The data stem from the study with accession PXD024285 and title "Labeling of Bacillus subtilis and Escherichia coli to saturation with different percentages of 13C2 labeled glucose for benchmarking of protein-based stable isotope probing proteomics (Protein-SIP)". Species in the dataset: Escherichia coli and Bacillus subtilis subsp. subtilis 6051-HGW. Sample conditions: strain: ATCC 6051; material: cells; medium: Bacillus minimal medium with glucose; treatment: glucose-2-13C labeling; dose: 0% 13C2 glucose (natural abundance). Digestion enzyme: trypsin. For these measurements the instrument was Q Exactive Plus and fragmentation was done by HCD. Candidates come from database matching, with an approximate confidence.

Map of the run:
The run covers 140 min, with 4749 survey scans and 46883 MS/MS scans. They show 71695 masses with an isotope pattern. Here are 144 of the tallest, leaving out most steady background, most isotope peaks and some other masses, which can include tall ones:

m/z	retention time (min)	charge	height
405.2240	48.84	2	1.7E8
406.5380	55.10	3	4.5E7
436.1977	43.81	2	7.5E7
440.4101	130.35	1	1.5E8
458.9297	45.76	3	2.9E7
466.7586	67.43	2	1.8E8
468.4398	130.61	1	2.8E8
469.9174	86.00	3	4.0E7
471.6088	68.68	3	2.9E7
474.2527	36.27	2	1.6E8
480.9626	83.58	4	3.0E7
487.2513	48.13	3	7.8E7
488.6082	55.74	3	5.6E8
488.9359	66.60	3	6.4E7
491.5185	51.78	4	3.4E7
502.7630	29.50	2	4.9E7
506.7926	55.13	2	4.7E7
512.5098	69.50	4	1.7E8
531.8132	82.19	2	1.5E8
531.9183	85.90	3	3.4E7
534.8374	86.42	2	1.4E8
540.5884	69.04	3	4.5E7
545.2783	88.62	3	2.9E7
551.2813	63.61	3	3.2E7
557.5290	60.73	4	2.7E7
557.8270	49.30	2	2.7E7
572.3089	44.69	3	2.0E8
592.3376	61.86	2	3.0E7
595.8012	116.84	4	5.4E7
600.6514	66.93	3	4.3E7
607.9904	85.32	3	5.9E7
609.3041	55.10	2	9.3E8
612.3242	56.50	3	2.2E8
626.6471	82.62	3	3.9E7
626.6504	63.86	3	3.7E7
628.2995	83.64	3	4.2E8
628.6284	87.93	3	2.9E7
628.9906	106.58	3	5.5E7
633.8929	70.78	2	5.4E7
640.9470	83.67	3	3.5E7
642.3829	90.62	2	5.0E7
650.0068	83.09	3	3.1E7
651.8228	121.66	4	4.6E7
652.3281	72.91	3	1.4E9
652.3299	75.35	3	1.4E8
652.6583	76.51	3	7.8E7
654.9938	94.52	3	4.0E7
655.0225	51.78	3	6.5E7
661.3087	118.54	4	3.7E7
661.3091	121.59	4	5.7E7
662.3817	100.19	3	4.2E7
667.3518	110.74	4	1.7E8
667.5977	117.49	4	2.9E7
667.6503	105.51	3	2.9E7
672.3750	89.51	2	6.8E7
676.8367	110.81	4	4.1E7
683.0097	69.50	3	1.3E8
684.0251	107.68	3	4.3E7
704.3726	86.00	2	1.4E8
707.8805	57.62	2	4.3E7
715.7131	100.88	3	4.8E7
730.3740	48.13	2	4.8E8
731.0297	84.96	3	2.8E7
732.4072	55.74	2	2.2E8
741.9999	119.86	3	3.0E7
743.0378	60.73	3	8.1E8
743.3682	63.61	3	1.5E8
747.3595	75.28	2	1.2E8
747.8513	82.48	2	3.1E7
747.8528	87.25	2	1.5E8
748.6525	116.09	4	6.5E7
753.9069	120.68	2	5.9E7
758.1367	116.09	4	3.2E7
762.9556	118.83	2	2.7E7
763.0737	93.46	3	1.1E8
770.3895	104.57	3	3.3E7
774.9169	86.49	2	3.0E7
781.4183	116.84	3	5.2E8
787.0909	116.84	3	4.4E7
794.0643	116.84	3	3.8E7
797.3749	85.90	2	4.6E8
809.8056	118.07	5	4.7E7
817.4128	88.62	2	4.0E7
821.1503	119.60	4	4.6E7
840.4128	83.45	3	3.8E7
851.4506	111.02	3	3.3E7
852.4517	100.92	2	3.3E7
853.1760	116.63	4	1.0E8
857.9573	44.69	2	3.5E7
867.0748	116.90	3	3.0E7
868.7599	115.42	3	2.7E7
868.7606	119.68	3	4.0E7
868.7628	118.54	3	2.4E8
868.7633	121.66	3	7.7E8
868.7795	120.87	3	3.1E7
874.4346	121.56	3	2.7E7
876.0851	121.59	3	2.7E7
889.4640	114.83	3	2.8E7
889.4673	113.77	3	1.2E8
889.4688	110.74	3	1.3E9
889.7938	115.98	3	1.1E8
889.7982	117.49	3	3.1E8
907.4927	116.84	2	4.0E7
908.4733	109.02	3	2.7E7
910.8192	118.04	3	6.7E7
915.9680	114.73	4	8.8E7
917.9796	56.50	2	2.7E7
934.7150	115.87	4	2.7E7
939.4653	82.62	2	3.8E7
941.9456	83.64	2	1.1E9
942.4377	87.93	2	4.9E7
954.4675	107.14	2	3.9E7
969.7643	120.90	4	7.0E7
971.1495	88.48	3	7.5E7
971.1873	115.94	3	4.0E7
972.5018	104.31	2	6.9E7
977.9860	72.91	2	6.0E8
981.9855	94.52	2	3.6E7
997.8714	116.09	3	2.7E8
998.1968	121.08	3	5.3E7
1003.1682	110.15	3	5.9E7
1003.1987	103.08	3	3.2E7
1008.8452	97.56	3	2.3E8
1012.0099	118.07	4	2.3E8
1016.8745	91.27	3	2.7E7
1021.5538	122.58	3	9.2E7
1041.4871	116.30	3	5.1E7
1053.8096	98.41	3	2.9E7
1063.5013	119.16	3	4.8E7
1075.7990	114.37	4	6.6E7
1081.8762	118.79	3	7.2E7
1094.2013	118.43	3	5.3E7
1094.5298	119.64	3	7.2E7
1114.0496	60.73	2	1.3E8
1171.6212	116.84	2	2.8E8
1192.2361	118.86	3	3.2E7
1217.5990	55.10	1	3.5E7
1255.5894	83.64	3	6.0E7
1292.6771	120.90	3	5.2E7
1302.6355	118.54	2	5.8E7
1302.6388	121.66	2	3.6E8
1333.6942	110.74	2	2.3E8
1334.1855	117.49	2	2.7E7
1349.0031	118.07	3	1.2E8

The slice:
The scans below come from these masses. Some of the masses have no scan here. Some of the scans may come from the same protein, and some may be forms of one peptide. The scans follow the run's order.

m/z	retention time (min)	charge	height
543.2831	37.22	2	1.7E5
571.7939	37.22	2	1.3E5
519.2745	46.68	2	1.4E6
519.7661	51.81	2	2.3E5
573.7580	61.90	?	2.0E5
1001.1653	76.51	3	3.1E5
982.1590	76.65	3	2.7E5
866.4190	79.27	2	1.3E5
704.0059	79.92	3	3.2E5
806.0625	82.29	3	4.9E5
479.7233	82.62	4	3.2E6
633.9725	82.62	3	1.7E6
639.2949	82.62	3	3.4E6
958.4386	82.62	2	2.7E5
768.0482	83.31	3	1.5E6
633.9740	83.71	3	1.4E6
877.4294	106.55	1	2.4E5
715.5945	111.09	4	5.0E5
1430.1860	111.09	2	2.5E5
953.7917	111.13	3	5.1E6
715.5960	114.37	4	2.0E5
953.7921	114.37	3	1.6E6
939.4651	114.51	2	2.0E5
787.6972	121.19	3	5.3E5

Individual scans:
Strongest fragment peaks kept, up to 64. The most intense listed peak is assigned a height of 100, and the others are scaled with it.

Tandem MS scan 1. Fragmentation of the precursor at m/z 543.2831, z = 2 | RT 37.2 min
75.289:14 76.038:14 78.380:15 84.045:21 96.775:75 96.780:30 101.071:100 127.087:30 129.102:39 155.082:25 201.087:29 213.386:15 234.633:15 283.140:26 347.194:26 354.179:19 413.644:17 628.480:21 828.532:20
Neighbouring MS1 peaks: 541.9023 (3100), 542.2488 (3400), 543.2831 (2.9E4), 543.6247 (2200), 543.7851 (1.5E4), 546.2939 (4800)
Assigned peaks: 84.045: imm E-H2O; 101.071: imm Q; 127.087: a2; 155.082: b2; 201.087: y2-H2O; 283.140: b3; 347.194: y3; 354.179: b4
Sequence: GPQAANVTKEA [probable, 90%]
From: Cold shock protein CspB (cspB, P32081)

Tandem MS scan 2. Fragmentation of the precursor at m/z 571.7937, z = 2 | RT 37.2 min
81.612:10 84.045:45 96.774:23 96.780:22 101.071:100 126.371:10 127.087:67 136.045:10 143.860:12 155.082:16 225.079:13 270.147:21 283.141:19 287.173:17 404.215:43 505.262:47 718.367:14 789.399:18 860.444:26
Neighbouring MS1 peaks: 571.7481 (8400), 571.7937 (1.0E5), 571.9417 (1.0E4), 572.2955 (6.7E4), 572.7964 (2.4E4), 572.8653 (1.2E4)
Compared with scan 1, this peptide measures about 57.02 Da heavier. Shared peaks include scan 1's b2 and b3. Moved by the same mass: that scan's y3 to 404.215.
Assigned peaks: 84.045: imm E-H2O; 101.071: imm Q; 127.087: a2; 155.082: b2; 283.141: b3; 287.173: int TK[Carbamidomethyl]; 404.215: y3; 505.262: y4; 718.367: y6; 789.399: y7; 860.444: y8
Sequence: GPQAANVTK[Carbamidomethyl]EA [favoured, 70%]; alternatively GPQAANVTKE[Carbamidomethyl]A [outside chance, 5%]
Same sequence; the site is what is uncertain.
From: Cold shock protein CspB (cspB, P32081), if the peptide is right

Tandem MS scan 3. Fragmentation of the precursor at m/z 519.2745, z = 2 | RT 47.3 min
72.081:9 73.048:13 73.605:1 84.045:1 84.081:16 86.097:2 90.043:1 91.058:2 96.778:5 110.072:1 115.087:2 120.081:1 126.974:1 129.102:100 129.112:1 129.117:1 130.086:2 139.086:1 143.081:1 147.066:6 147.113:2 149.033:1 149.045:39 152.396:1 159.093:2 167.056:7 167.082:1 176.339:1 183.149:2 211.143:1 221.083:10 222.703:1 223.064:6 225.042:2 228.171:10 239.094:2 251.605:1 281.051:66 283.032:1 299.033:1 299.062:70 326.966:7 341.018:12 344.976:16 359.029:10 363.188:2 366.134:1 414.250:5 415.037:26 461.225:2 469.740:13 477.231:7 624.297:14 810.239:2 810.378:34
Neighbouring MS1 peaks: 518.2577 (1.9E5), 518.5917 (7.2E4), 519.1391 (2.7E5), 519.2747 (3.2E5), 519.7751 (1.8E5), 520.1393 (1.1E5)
Assigned peaks: 72.081: imm V; 84.045: imm E-H2O; 84.081: imm K-NH3; 120.081: imm F; 129.102: y1-H2O; 130.086: y1-NH3; 147.113: y1; 159.093: imm W; 211.143: b2-NH3; 228.171: b2; 363.188: y3; 414.250: b3; 461.225: y7-NH3^2; 469.740: y7^2; 477.231: y4; 624.297: y5; 810.378: y6
Sequence: VKWFNSEK [secure, 99%]
From: Cold shock protein CspB (cspB, P32081)

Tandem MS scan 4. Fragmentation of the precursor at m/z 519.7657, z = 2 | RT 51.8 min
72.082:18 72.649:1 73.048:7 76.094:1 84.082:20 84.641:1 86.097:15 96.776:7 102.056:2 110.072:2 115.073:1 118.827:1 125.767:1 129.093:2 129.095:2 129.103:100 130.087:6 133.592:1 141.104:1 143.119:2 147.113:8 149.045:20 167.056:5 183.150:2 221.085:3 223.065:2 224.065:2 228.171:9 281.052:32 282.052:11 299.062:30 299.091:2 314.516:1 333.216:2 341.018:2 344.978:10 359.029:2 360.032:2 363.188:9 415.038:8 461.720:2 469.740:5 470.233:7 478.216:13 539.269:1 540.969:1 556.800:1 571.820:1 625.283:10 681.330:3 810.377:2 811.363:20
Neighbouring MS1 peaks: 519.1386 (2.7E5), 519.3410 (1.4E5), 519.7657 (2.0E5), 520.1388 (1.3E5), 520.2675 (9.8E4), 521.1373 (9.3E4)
Relative to scan 3, this peptide measures about 0.98 Da heavier. Shared peaks include that scan's b2, y1 and y3. Shifted by that mass, divided by the ion's charge: that scan's y4 to 478.216, y5 to 625.283, y6 to 811.363, y7^2 to 470.233.
Assigned peaks: 72.082: imm V; 84.082: imm K-NH3; 102.056: imm E; 129.103: y1-H2O; 130.087: y1-NH3; 147.113: y1; 228.171: b2; 363.188: y3; 461.720: y7-NH3^2; 470.233: y7^2; 478.216: y4; 625.283: y5; 811.363: y6
Sequence: VKWFN[Deamidated]SEK [secure, 99%]
From: Cold shock protein CspB (cspB, P32081)

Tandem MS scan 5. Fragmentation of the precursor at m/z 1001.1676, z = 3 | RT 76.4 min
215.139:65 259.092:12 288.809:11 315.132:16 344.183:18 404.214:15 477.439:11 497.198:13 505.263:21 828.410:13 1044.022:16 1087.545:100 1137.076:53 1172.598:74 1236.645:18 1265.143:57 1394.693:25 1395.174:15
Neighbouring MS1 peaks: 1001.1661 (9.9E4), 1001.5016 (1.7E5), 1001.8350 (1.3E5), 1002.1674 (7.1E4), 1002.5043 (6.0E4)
Assigned peaks: 215.139: b2; 259.092: int EE; 315.132: int EGQ; 344.183: b3; 404.214: y3; 505.263: y4; 828.410: b8; 1044.022: y19^2; 1087.545: y20^2; 1137.076: y21^2; 1172.598: y22^2; 1236.645: y23^2; 1265.143: y24^2; 1394.693: y13-H2O
Sequence: TLEEGQAVSFEIVEGNRGPQAANVTK[Carbamidomethyl]EA [outside chance, 35%]
From: Cold shock protein CspB (cspB, P32081), if the peptide is right

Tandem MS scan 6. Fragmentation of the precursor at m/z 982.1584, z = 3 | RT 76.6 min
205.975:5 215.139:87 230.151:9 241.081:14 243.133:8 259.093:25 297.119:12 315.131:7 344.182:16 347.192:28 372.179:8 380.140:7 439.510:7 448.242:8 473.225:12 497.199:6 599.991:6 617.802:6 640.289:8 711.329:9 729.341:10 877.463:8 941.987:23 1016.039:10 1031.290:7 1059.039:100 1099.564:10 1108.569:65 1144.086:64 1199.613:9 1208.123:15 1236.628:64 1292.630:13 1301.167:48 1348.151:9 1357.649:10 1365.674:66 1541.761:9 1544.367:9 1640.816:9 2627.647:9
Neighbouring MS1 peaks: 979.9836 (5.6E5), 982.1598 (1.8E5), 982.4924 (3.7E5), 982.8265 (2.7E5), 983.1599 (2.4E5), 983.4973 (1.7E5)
Assigned peaks: 215.139: b2; 230.151: int TK; 241.081: int EE-H2O; 243.133: int LE; 259.093: int EE; 297.119: int EGQ-H2O; 315.131: int EGQ; 344.182: b3; 347.192: y3; 372.179: int LEE; 448.242: y4; 473.225: b4; 640.289: b6-H2O; 711.329: b7-H2O; 729.341: b7; 877.463: y17^2; 941.987: y18^2; 1059.039: y20^2; 1099.564: y21-H2O^2; 1108.569: y21^2; 1144.086: y22^2; 1199.613: y23-NH3^2; 1208.123: y23^2; 1236.628: y24^2; 1292.630: y25-NH3^2; 1365.674: y26^2; 1541.761: y15
Sequence: TLEEGQAVSFEIVEGNRGPQAANVTKEA [probable, 90%]
From: Cold shock protein CspB (cspB, P32081)

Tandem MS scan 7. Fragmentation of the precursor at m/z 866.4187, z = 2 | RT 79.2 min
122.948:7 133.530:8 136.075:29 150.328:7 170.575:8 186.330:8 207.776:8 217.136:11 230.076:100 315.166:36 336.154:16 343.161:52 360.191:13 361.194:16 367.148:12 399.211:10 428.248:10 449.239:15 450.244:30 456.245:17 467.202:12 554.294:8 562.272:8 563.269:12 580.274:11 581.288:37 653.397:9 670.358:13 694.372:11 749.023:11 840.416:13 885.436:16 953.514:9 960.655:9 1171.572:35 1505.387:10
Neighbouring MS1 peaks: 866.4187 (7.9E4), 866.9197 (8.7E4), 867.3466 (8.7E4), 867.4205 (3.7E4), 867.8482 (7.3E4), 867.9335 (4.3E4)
Assigned peaks: none
Sequence: no confident match

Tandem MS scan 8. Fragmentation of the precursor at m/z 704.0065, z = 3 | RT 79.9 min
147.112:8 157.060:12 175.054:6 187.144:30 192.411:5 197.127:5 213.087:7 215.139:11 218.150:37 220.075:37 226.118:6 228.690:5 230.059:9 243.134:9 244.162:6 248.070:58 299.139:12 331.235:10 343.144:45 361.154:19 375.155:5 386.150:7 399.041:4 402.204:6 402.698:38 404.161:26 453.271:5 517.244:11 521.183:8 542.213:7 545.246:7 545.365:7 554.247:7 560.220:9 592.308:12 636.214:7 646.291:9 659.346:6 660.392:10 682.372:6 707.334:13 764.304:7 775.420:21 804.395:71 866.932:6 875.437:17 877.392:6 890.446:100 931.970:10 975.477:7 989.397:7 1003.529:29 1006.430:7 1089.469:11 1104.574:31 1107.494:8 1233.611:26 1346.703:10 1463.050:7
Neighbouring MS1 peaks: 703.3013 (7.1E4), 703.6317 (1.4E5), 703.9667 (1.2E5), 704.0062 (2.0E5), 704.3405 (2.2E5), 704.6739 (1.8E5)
Assigned peaks: 147.112: y1; 187.144: int TI-CO; 197.127: int TI-H2O; 215.139: int TI; 218.150: y2; 220.075: a2; 230.059: b2-H2O; 243.134: int IE; 248.070: b2; 331.235: y3; 343.144: b3-H2O; 361.154: b3; 404.161: int C[Carbamidomethyl]DK; 517.244: int IC[Carbamidomethyl]DK; 521.183: b4; 545.246: b9-H2O^2; 545.365: y5; 554.247: b9^2; 636.214: b5; 660.392: y6; 764.304: b6; 775.420: y7; 875.437: y15^2; 877.392: b7; 890.446: y8; 931.970: y16^2; 975.477: y17^2; 989.397: b8-NH3; 1003.529: y9; 1006.430: b8; 1089.469: b9-H2O; 1104.574: y10; 1107.494: b9; 1233.611: y11; 1346.703: y12
Sequence: C[Carbamidomethyl]SIC[Carbamidomethyl]DKIETIDDDTLIAK [secure, 99%]
From: Uncharacterized protein YlaI (ylaI, O07633)

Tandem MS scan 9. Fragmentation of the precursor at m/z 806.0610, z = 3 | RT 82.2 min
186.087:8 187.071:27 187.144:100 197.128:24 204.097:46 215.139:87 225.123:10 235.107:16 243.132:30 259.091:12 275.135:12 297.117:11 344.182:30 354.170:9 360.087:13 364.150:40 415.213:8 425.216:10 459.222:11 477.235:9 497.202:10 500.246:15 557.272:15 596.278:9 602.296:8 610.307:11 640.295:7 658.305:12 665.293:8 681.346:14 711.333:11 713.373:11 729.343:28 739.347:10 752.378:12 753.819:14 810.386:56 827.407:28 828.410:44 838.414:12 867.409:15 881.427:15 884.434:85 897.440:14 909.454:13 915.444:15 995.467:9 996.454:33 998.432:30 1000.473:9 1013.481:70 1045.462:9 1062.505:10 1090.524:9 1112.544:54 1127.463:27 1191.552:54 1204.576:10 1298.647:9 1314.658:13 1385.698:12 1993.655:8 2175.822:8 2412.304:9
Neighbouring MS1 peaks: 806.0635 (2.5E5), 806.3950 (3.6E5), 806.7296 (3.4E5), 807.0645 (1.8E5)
Against scan 6, the neutral mass is about 528.29 Da lighter. The peaks in common include that scan's b2, b3 and b7. Moved by the same mass: that scan's y15 to 1013.481 (y10 here).
Assigned peaks: 186.087: y2-H2O; 187.071: y2-NH3; 187.144: a2; 197.128: b2-H2O; 204.097: y2; 215.139: b2; 225.123: int LE-H2O; 235.107: int SF; 243.132: int LE; 259.091: int EE; 275.135: y3; 344.182: b3; 364.150: int SFE; 477.235: int SFEI; 500.246: y5; 557.272: y6; 640.295: b6-H2O; 658.305: b6; 711.333: b7-H2O; 713.373: y7; 729.343: b7; 827.407: y8; 828.410: b8; 867.409: y9-NH3; 884.434: y9; 897.440: b9-H2O; 915.444: b9; 995.467: y10-H2O; 996.454: y10-NH3; 1013.481: y10; 1062.505: b10; 1112.544: y11; 1191.552: b11; 1385.698: b13-H2O
Sequence: TLEEGQAVSFEIVEGNRGPQAAN [secure, 99%]
From: Cold shock protein CspB (cspB, P32081)

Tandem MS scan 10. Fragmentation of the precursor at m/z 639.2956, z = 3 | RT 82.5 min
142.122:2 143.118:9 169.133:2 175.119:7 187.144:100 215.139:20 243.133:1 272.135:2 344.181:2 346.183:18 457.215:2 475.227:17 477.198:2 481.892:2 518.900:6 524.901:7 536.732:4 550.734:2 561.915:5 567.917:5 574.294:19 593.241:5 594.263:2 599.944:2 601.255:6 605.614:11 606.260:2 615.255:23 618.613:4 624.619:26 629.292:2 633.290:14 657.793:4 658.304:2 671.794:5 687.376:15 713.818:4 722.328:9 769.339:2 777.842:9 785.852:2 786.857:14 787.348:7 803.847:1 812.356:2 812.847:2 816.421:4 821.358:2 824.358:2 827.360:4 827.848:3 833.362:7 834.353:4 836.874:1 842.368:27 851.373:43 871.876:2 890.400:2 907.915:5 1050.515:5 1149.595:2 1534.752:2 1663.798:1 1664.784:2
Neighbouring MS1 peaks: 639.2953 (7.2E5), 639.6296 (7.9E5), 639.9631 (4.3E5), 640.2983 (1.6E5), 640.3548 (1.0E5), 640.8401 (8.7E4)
Assigned peaks: none
Sequence: no confident match

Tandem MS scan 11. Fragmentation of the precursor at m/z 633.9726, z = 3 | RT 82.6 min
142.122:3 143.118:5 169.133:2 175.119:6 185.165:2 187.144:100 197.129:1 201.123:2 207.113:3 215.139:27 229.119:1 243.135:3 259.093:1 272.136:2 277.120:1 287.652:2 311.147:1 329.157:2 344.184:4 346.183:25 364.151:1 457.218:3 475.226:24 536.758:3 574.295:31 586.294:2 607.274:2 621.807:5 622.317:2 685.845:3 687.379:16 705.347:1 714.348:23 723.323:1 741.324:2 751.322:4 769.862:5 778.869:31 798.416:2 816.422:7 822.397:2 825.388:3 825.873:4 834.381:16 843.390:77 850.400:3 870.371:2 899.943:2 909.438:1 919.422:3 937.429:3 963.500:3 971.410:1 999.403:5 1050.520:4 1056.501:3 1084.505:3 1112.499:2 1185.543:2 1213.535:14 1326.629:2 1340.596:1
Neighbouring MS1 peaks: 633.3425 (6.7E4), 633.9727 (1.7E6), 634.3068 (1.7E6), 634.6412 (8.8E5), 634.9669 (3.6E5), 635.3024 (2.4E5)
Assigned peaks: none
Sequence: unassigned

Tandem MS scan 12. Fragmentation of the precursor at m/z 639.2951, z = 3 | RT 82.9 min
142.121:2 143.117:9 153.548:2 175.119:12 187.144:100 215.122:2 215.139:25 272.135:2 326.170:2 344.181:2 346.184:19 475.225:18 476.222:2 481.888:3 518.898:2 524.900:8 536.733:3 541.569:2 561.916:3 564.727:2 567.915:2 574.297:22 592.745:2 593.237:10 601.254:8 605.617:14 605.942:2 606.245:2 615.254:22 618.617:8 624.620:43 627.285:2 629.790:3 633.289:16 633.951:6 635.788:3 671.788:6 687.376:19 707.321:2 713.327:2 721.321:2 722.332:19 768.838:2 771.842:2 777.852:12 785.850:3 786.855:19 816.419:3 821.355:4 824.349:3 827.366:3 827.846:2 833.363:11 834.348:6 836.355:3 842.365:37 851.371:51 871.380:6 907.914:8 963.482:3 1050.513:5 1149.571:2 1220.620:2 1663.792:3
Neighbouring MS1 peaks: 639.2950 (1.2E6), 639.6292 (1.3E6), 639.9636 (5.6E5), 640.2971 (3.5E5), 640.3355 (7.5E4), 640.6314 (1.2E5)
Compared with scan 6, the neutral mass is about 1028.59 Da lighter. The peaks in common include scan 6's b2 and b3. Shifted by that mass, divided by the ion's charge: that scan's y26^2 to 851.371 (y15^2 here).
Assigned peaks: 175.119: y1; 187.144: a2; 215.139: b2; 272.135: y2-NH3; 326.170: b3-H2O; 344.181: b3; 346.184: y3; 475.225: y4; 524.900: y14^3; 567.915: y15^3; 574.297: y5; 633.289: precursor-H2O^3; 687.376: y6; 777.852: y14-H2O^2; 786.855: y14^2; 816.419: y7; 842.365: y15-H2O^2; 851.371: y15^2; 907.914: y16^2; 963.482: y8; 1050.513: y9; 1220.620: y11
Sequence: TLEEGQAVSFEIVEGNR with a calcium ion in place of two protons (+37.947 Da) (unlocalised) [probable, 90%]
From: Cold shock protein CspB (cspB, P32081)

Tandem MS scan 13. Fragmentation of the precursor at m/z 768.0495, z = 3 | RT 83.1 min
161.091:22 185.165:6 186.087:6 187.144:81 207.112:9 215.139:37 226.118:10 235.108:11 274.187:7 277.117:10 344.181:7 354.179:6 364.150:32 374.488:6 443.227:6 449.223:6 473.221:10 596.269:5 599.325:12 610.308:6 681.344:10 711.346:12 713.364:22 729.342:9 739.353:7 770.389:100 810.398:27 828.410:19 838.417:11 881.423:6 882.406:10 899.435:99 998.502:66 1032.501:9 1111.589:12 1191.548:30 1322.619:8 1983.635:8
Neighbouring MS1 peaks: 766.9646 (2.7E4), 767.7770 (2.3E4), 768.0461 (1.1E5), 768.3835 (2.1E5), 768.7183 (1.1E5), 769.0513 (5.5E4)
Relative to scan 9, this peptide measures about 114.03 Da lighter. Recurring here: scan 9's b2, b3, b7, b8 and b11. Shifted by that mass: that scan's y6 to 443.227 (y5 here), y7 to 599.325 (y6 here), y8 to 713.364 (y7 here), y9 to 770.389 (y8 here), y10 to 899.435 (y9 here).
Assigned peaks: 161.091: y2; 186.087: int GQ; 187.144: a2; 207.112: int SF-CO; 215.139: b2; 226.118: int PQ; 235.108: int SF; 277.117: int FE; 344.181: b3; 354.179: int GPQA; 364.150: int SFE; 443.227: y5; 473.221: b4; 599.325: y6; 713.364: y7; 729.342: b7; 770.389: y8; 810.398: b8-H2O; 828.410: b8; 881.423: y9-H2O; 882.406: y9-NH3; 899.435: y9; 998.502: y10; 1111.589: y11; 1191.548: b11
Sequence: TLEEGQAVSFEIVEGNRGPQAA [secure, 99%]
From: Cold shock protein CspB (cspB, P32081)

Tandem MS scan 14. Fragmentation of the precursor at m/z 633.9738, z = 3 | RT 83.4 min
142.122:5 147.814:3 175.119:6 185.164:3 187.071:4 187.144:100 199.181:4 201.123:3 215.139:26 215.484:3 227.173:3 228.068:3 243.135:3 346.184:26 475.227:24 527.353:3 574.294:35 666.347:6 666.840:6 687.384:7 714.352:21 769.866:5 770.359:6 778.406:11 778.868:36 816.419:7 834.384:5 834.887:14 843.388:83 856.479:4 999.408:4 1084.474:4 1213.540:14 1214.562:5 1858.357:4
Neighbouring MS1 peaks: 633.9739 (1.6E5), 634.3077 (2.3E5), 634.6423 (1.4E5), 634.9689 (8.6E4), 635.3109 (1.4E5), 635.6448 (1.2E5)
Compared with scan 12, the neutral mass is about 15.96 Da lighter. The peaks in common include that scan's b2, y1, y3, y4, y5, y6 and y7. Shifted by that mass, divided by the ion's charge: that scan's y14^2 to 778.868, y15^2 to 843.388.
Assigned peaks: 175.119: y1; 187.071: int EG; 187.144: a2; 215.139: b2; 243.135: int LE; 346.184: y3; 475.227: y4; 574.294: y5; 687.384: y6; 769.866: y14-H2O^2; 770.359: y14-NH3^2; 778.868: y14^2; 816.419: y7; 834.384: y15-H2O^2; 834.887: y15-NH3^2; 843.388: y15^2; 1084.474: b10; 1213.540: b11
Sequence: TLEEGQAVSFEIVEGNR, carrying a sodium ion in place of a proton (+21.982 Da) at an undetermined site [probable, 90%]
From: Cold shock protein CspB (cspB, P32081)

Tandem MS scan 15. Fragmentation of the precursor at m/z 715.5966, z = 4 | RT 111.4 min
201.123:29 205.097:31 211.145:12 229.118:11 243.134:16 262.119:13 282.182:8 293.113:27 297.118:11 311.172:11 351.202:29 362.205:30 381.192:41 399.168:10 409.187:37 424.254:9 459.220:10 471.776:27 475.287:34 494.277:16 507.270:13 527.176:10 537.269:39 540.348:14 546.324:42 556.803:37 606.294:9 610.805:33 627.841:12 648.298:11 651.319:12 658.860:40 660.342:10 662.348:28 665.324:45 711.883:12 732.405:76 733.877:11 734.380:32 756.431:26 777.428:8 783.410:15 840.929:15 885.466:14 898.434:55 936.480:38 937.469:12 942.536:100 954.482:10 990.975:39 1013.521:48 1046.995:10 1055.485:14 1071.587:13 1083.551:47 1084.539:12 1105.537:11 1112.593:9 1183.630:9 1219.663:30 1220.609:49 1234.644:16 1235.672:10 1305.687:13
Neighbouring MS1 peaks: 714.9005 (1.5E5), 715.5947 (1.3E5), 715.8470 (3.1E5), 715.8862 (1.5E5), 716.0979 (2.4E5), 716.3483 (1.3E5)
Assigned peaks: 205.097: b2; 262.119: b3; 351.202: y3; 381.192: y7-NH3^2; 409.187: b4; 537.269: y5; 610.805: y11^2; 648.298: y6-NH3; 651.319: b6; 660.342: y12^2; 665.324: y6; 733.877: y13^2; 783.410: y14^2; 840.929: y15^2; 898.434: y16^2; 936.480: y9; 990.975: y18^2; 1046.995: y19-NH3^2; 1055.485: y19^2; 1083.551: y10; 1220.609: y11
Sequence: GFGFIEVEGQDDVFVHFSAIQGEGFK [secure, 99%]
From: Cold shock protein CspB (cspB, P32081)

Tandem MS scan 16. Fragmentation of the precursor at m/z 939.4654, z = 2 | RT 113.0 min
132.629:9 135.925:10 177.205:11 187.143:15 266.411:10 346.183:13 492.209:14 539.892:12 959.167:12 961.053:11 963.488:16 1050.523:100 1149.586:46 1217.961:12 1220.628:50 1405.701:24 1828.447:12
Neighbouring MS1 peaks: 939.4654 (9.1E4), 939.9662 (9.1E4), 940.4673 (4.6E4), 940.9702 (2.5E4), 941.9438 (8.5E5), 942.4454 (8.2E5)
Compared with scan 12, this peptide measures about 37.95 Da lighter. Shared peaks include scan 12's y3, y8, y9 and y11.
Assigned peaks: 187.143: a2; 346.183: y3; 963.488: y8; 1050.523: y9; 1149.586: y10; 1220.628: y11; 1405.701: y13
Sequence: TLEEGQAVSFEIVEGNR [probable, 90%]
From: Cold shock protein CspB (cspB, P32081)

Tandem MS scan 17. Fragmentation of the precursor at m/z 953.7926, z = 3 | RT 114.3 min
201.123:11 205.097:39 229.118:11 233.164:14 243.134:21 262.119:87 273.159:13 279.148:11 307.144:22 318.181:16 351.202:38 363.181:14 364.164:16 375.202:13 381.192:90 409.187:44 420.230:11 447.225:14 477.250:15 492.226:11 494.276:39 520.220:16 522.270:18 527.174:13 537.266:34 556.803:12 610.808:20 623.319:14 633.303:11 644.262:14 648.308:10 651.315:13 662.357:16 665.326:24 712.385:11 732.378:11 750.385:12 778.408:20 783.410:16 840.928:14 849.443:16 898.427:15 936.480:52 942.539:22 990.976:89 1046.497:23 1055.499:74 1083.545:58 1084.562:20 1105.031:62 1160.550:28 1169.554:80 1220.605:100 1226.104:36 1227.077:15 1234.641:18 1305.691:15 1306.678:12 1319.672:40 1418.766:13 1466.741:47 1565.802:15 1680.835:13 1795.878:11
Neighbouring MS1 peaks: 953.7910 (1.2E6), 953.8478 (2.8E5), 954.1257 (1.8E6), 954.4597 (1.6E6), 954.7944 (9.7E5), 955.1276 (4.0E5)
Same neutral mass as scan 15, at another charge, but 3 min later. Shared peaks include scan 15's y10, y11, y11^2, y14^2, y15^2, y16^2, y18^2 and y19^2.
Assigned peaks: 201.123: int EV-CO; 205.097: b2; 229.118: int EV; 243.134: int IE; 262.119: b3; 318.181: int GFI; 351.202: y3; 381.192: y7-NH3^2; 409.187: b4; 447.225: int GFIE; 494.276: a5; 522.270: b5; 537.266: y5; 610.808: y11^2; 623.319: a6; 633.303: b6-H2O; 651.315: b6; 665.326: y6; 732.378: b7-H2O; 750.385: b7; 778.408: y7; 783.410: y14^2; 840.928: y15^2; 849.443: y8; 898.427: y16^2; 936.480: y9; 990.976: y18^2; 1046.497: b10-H2O; 1055.499: y19^2; 1083.545: y10; 1105.031: y20^2; 1160.550: y21-H2O^2; 1169.554: y21^2; 1220.605: y11; 1226.104: y22^2; 1319.672: y12; 1466.741: y13; 1565.802: y14; 1680.835: y15; 1795.878: y16
Sequence: GFGFIEVEGQDDVFVHFSAIQGEGFK [secure, 99%]
From: Cold shock protein CspB (cspB, P32081)

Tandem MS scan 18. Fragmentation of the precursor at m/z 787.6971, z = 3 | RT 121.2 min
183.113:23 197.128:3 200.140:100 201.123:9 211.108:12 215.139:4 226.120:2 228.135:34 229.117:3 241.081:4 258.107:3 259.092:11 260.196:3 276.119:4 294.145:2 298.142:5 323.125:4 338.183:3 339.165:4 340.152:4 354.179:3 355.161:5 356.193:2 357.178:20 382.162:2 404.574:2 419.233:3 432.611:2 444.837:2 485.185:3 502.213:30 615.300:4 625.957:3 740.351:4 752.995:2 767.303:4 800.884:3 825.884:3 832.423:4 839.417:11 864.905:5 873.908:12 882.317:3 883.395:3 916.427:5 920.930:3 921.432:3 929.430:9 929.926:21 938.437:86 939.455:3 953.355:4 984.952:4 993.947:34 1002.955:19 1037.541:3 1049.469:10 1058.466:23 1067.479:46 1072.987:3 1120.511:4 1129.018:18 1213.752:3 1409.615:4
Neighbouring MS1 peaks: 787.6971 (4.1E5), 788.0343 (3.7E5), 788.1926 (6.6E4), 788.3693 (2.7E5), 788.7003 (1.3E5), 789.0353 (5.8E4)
Assigned peaks: none
Sequence: no confident match

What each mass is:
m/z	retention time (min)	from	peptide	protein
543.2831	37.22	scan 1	GPQAANVTKEA	cspB
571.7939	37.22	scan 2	GPQAANVTK[Carbamidomethyl]EA (uncertain)	cspB, if the peptide is right
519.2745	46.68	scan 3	VKWFNSEK	cspB
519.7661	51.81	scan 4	VKWFN[Deamidated]SEK	cspB
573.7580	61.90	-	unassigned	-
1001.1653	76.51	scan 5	TLEEGQAVSFEIVEGNRGPQAANVTK[Carbamidomethyl]EA (only a guess)	cspB, if the peptide is right
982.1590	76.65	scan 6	TLEEGQAVSFEIVEGNRGPQAANVTKEA	cspB
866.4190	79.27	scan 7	unassigned	-
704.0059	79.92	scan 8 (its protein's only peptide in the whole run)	C[Carbamidomethyl]SIC[Carbamidomethyl]DKIETIDDDTLIAK	ylaI (rests on one peptide)
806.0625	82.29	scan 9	TLEEGQAVSFEIVEGNRGPQAAN	cspB
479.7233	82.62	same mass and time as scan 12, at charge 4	TLEEGQAVSFEIVEGNR, carrying a calcium ion in place of two protons (+37.947 Da) at an undetermined site	cspB
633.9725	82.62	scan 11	unassigned	-
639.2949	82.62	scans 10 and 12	TLEEGQAVSFEIVEGNR plus a calcium ion in place of two protons (+37.947 Da), site not determined	cspB
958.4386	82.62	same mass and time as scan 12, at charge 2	TLEEGQAVSFEIVEGNR and a calcium ion in place of two protons (+37.947 Da), position not fixed by the fragments	cspB
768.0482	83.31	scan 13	TLEEGQAVSFEIVEGNRGPQAA	cspB
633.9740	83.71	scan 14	TLEEGQAVSFEIVEGNR with a sodium ion in place of a proton (+21.982 Da) (unlocalised)	cspB
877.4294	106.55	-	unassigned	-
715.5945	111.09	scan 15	GFGFIEVEGQDDVFVHFSAIQGEGFK	cspB
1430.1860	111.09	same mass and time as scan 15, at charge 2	GFGFIEVEGQDDVFVHFSAIQGEGFK	cspB
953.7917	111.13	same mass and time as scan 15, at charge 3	GFGFIEVEGQDDVFVHFSAIQGEGFK	cspB
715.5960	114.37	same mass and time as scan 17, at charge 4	GFGFIEVEGQDDVFVHFSAIQGEGFK	cspB
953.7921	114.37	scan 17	GFGFIEVEGQDDVFVHFSAIQGEGFK	cspB
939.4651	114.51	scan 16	TLEEGQAVSFEIVEGNR	cspB
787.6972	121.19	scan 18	unassigned	-

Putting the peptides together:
- Scans 1, 3, 4, 6, 9, 12, 13, 14, 15, 16 and 17: 7 peptides of Cold shock protein CspB (cspB, P32081). These scans cover residues 6-67 of its 67 residues. Scans 2 and 5 may belong here too.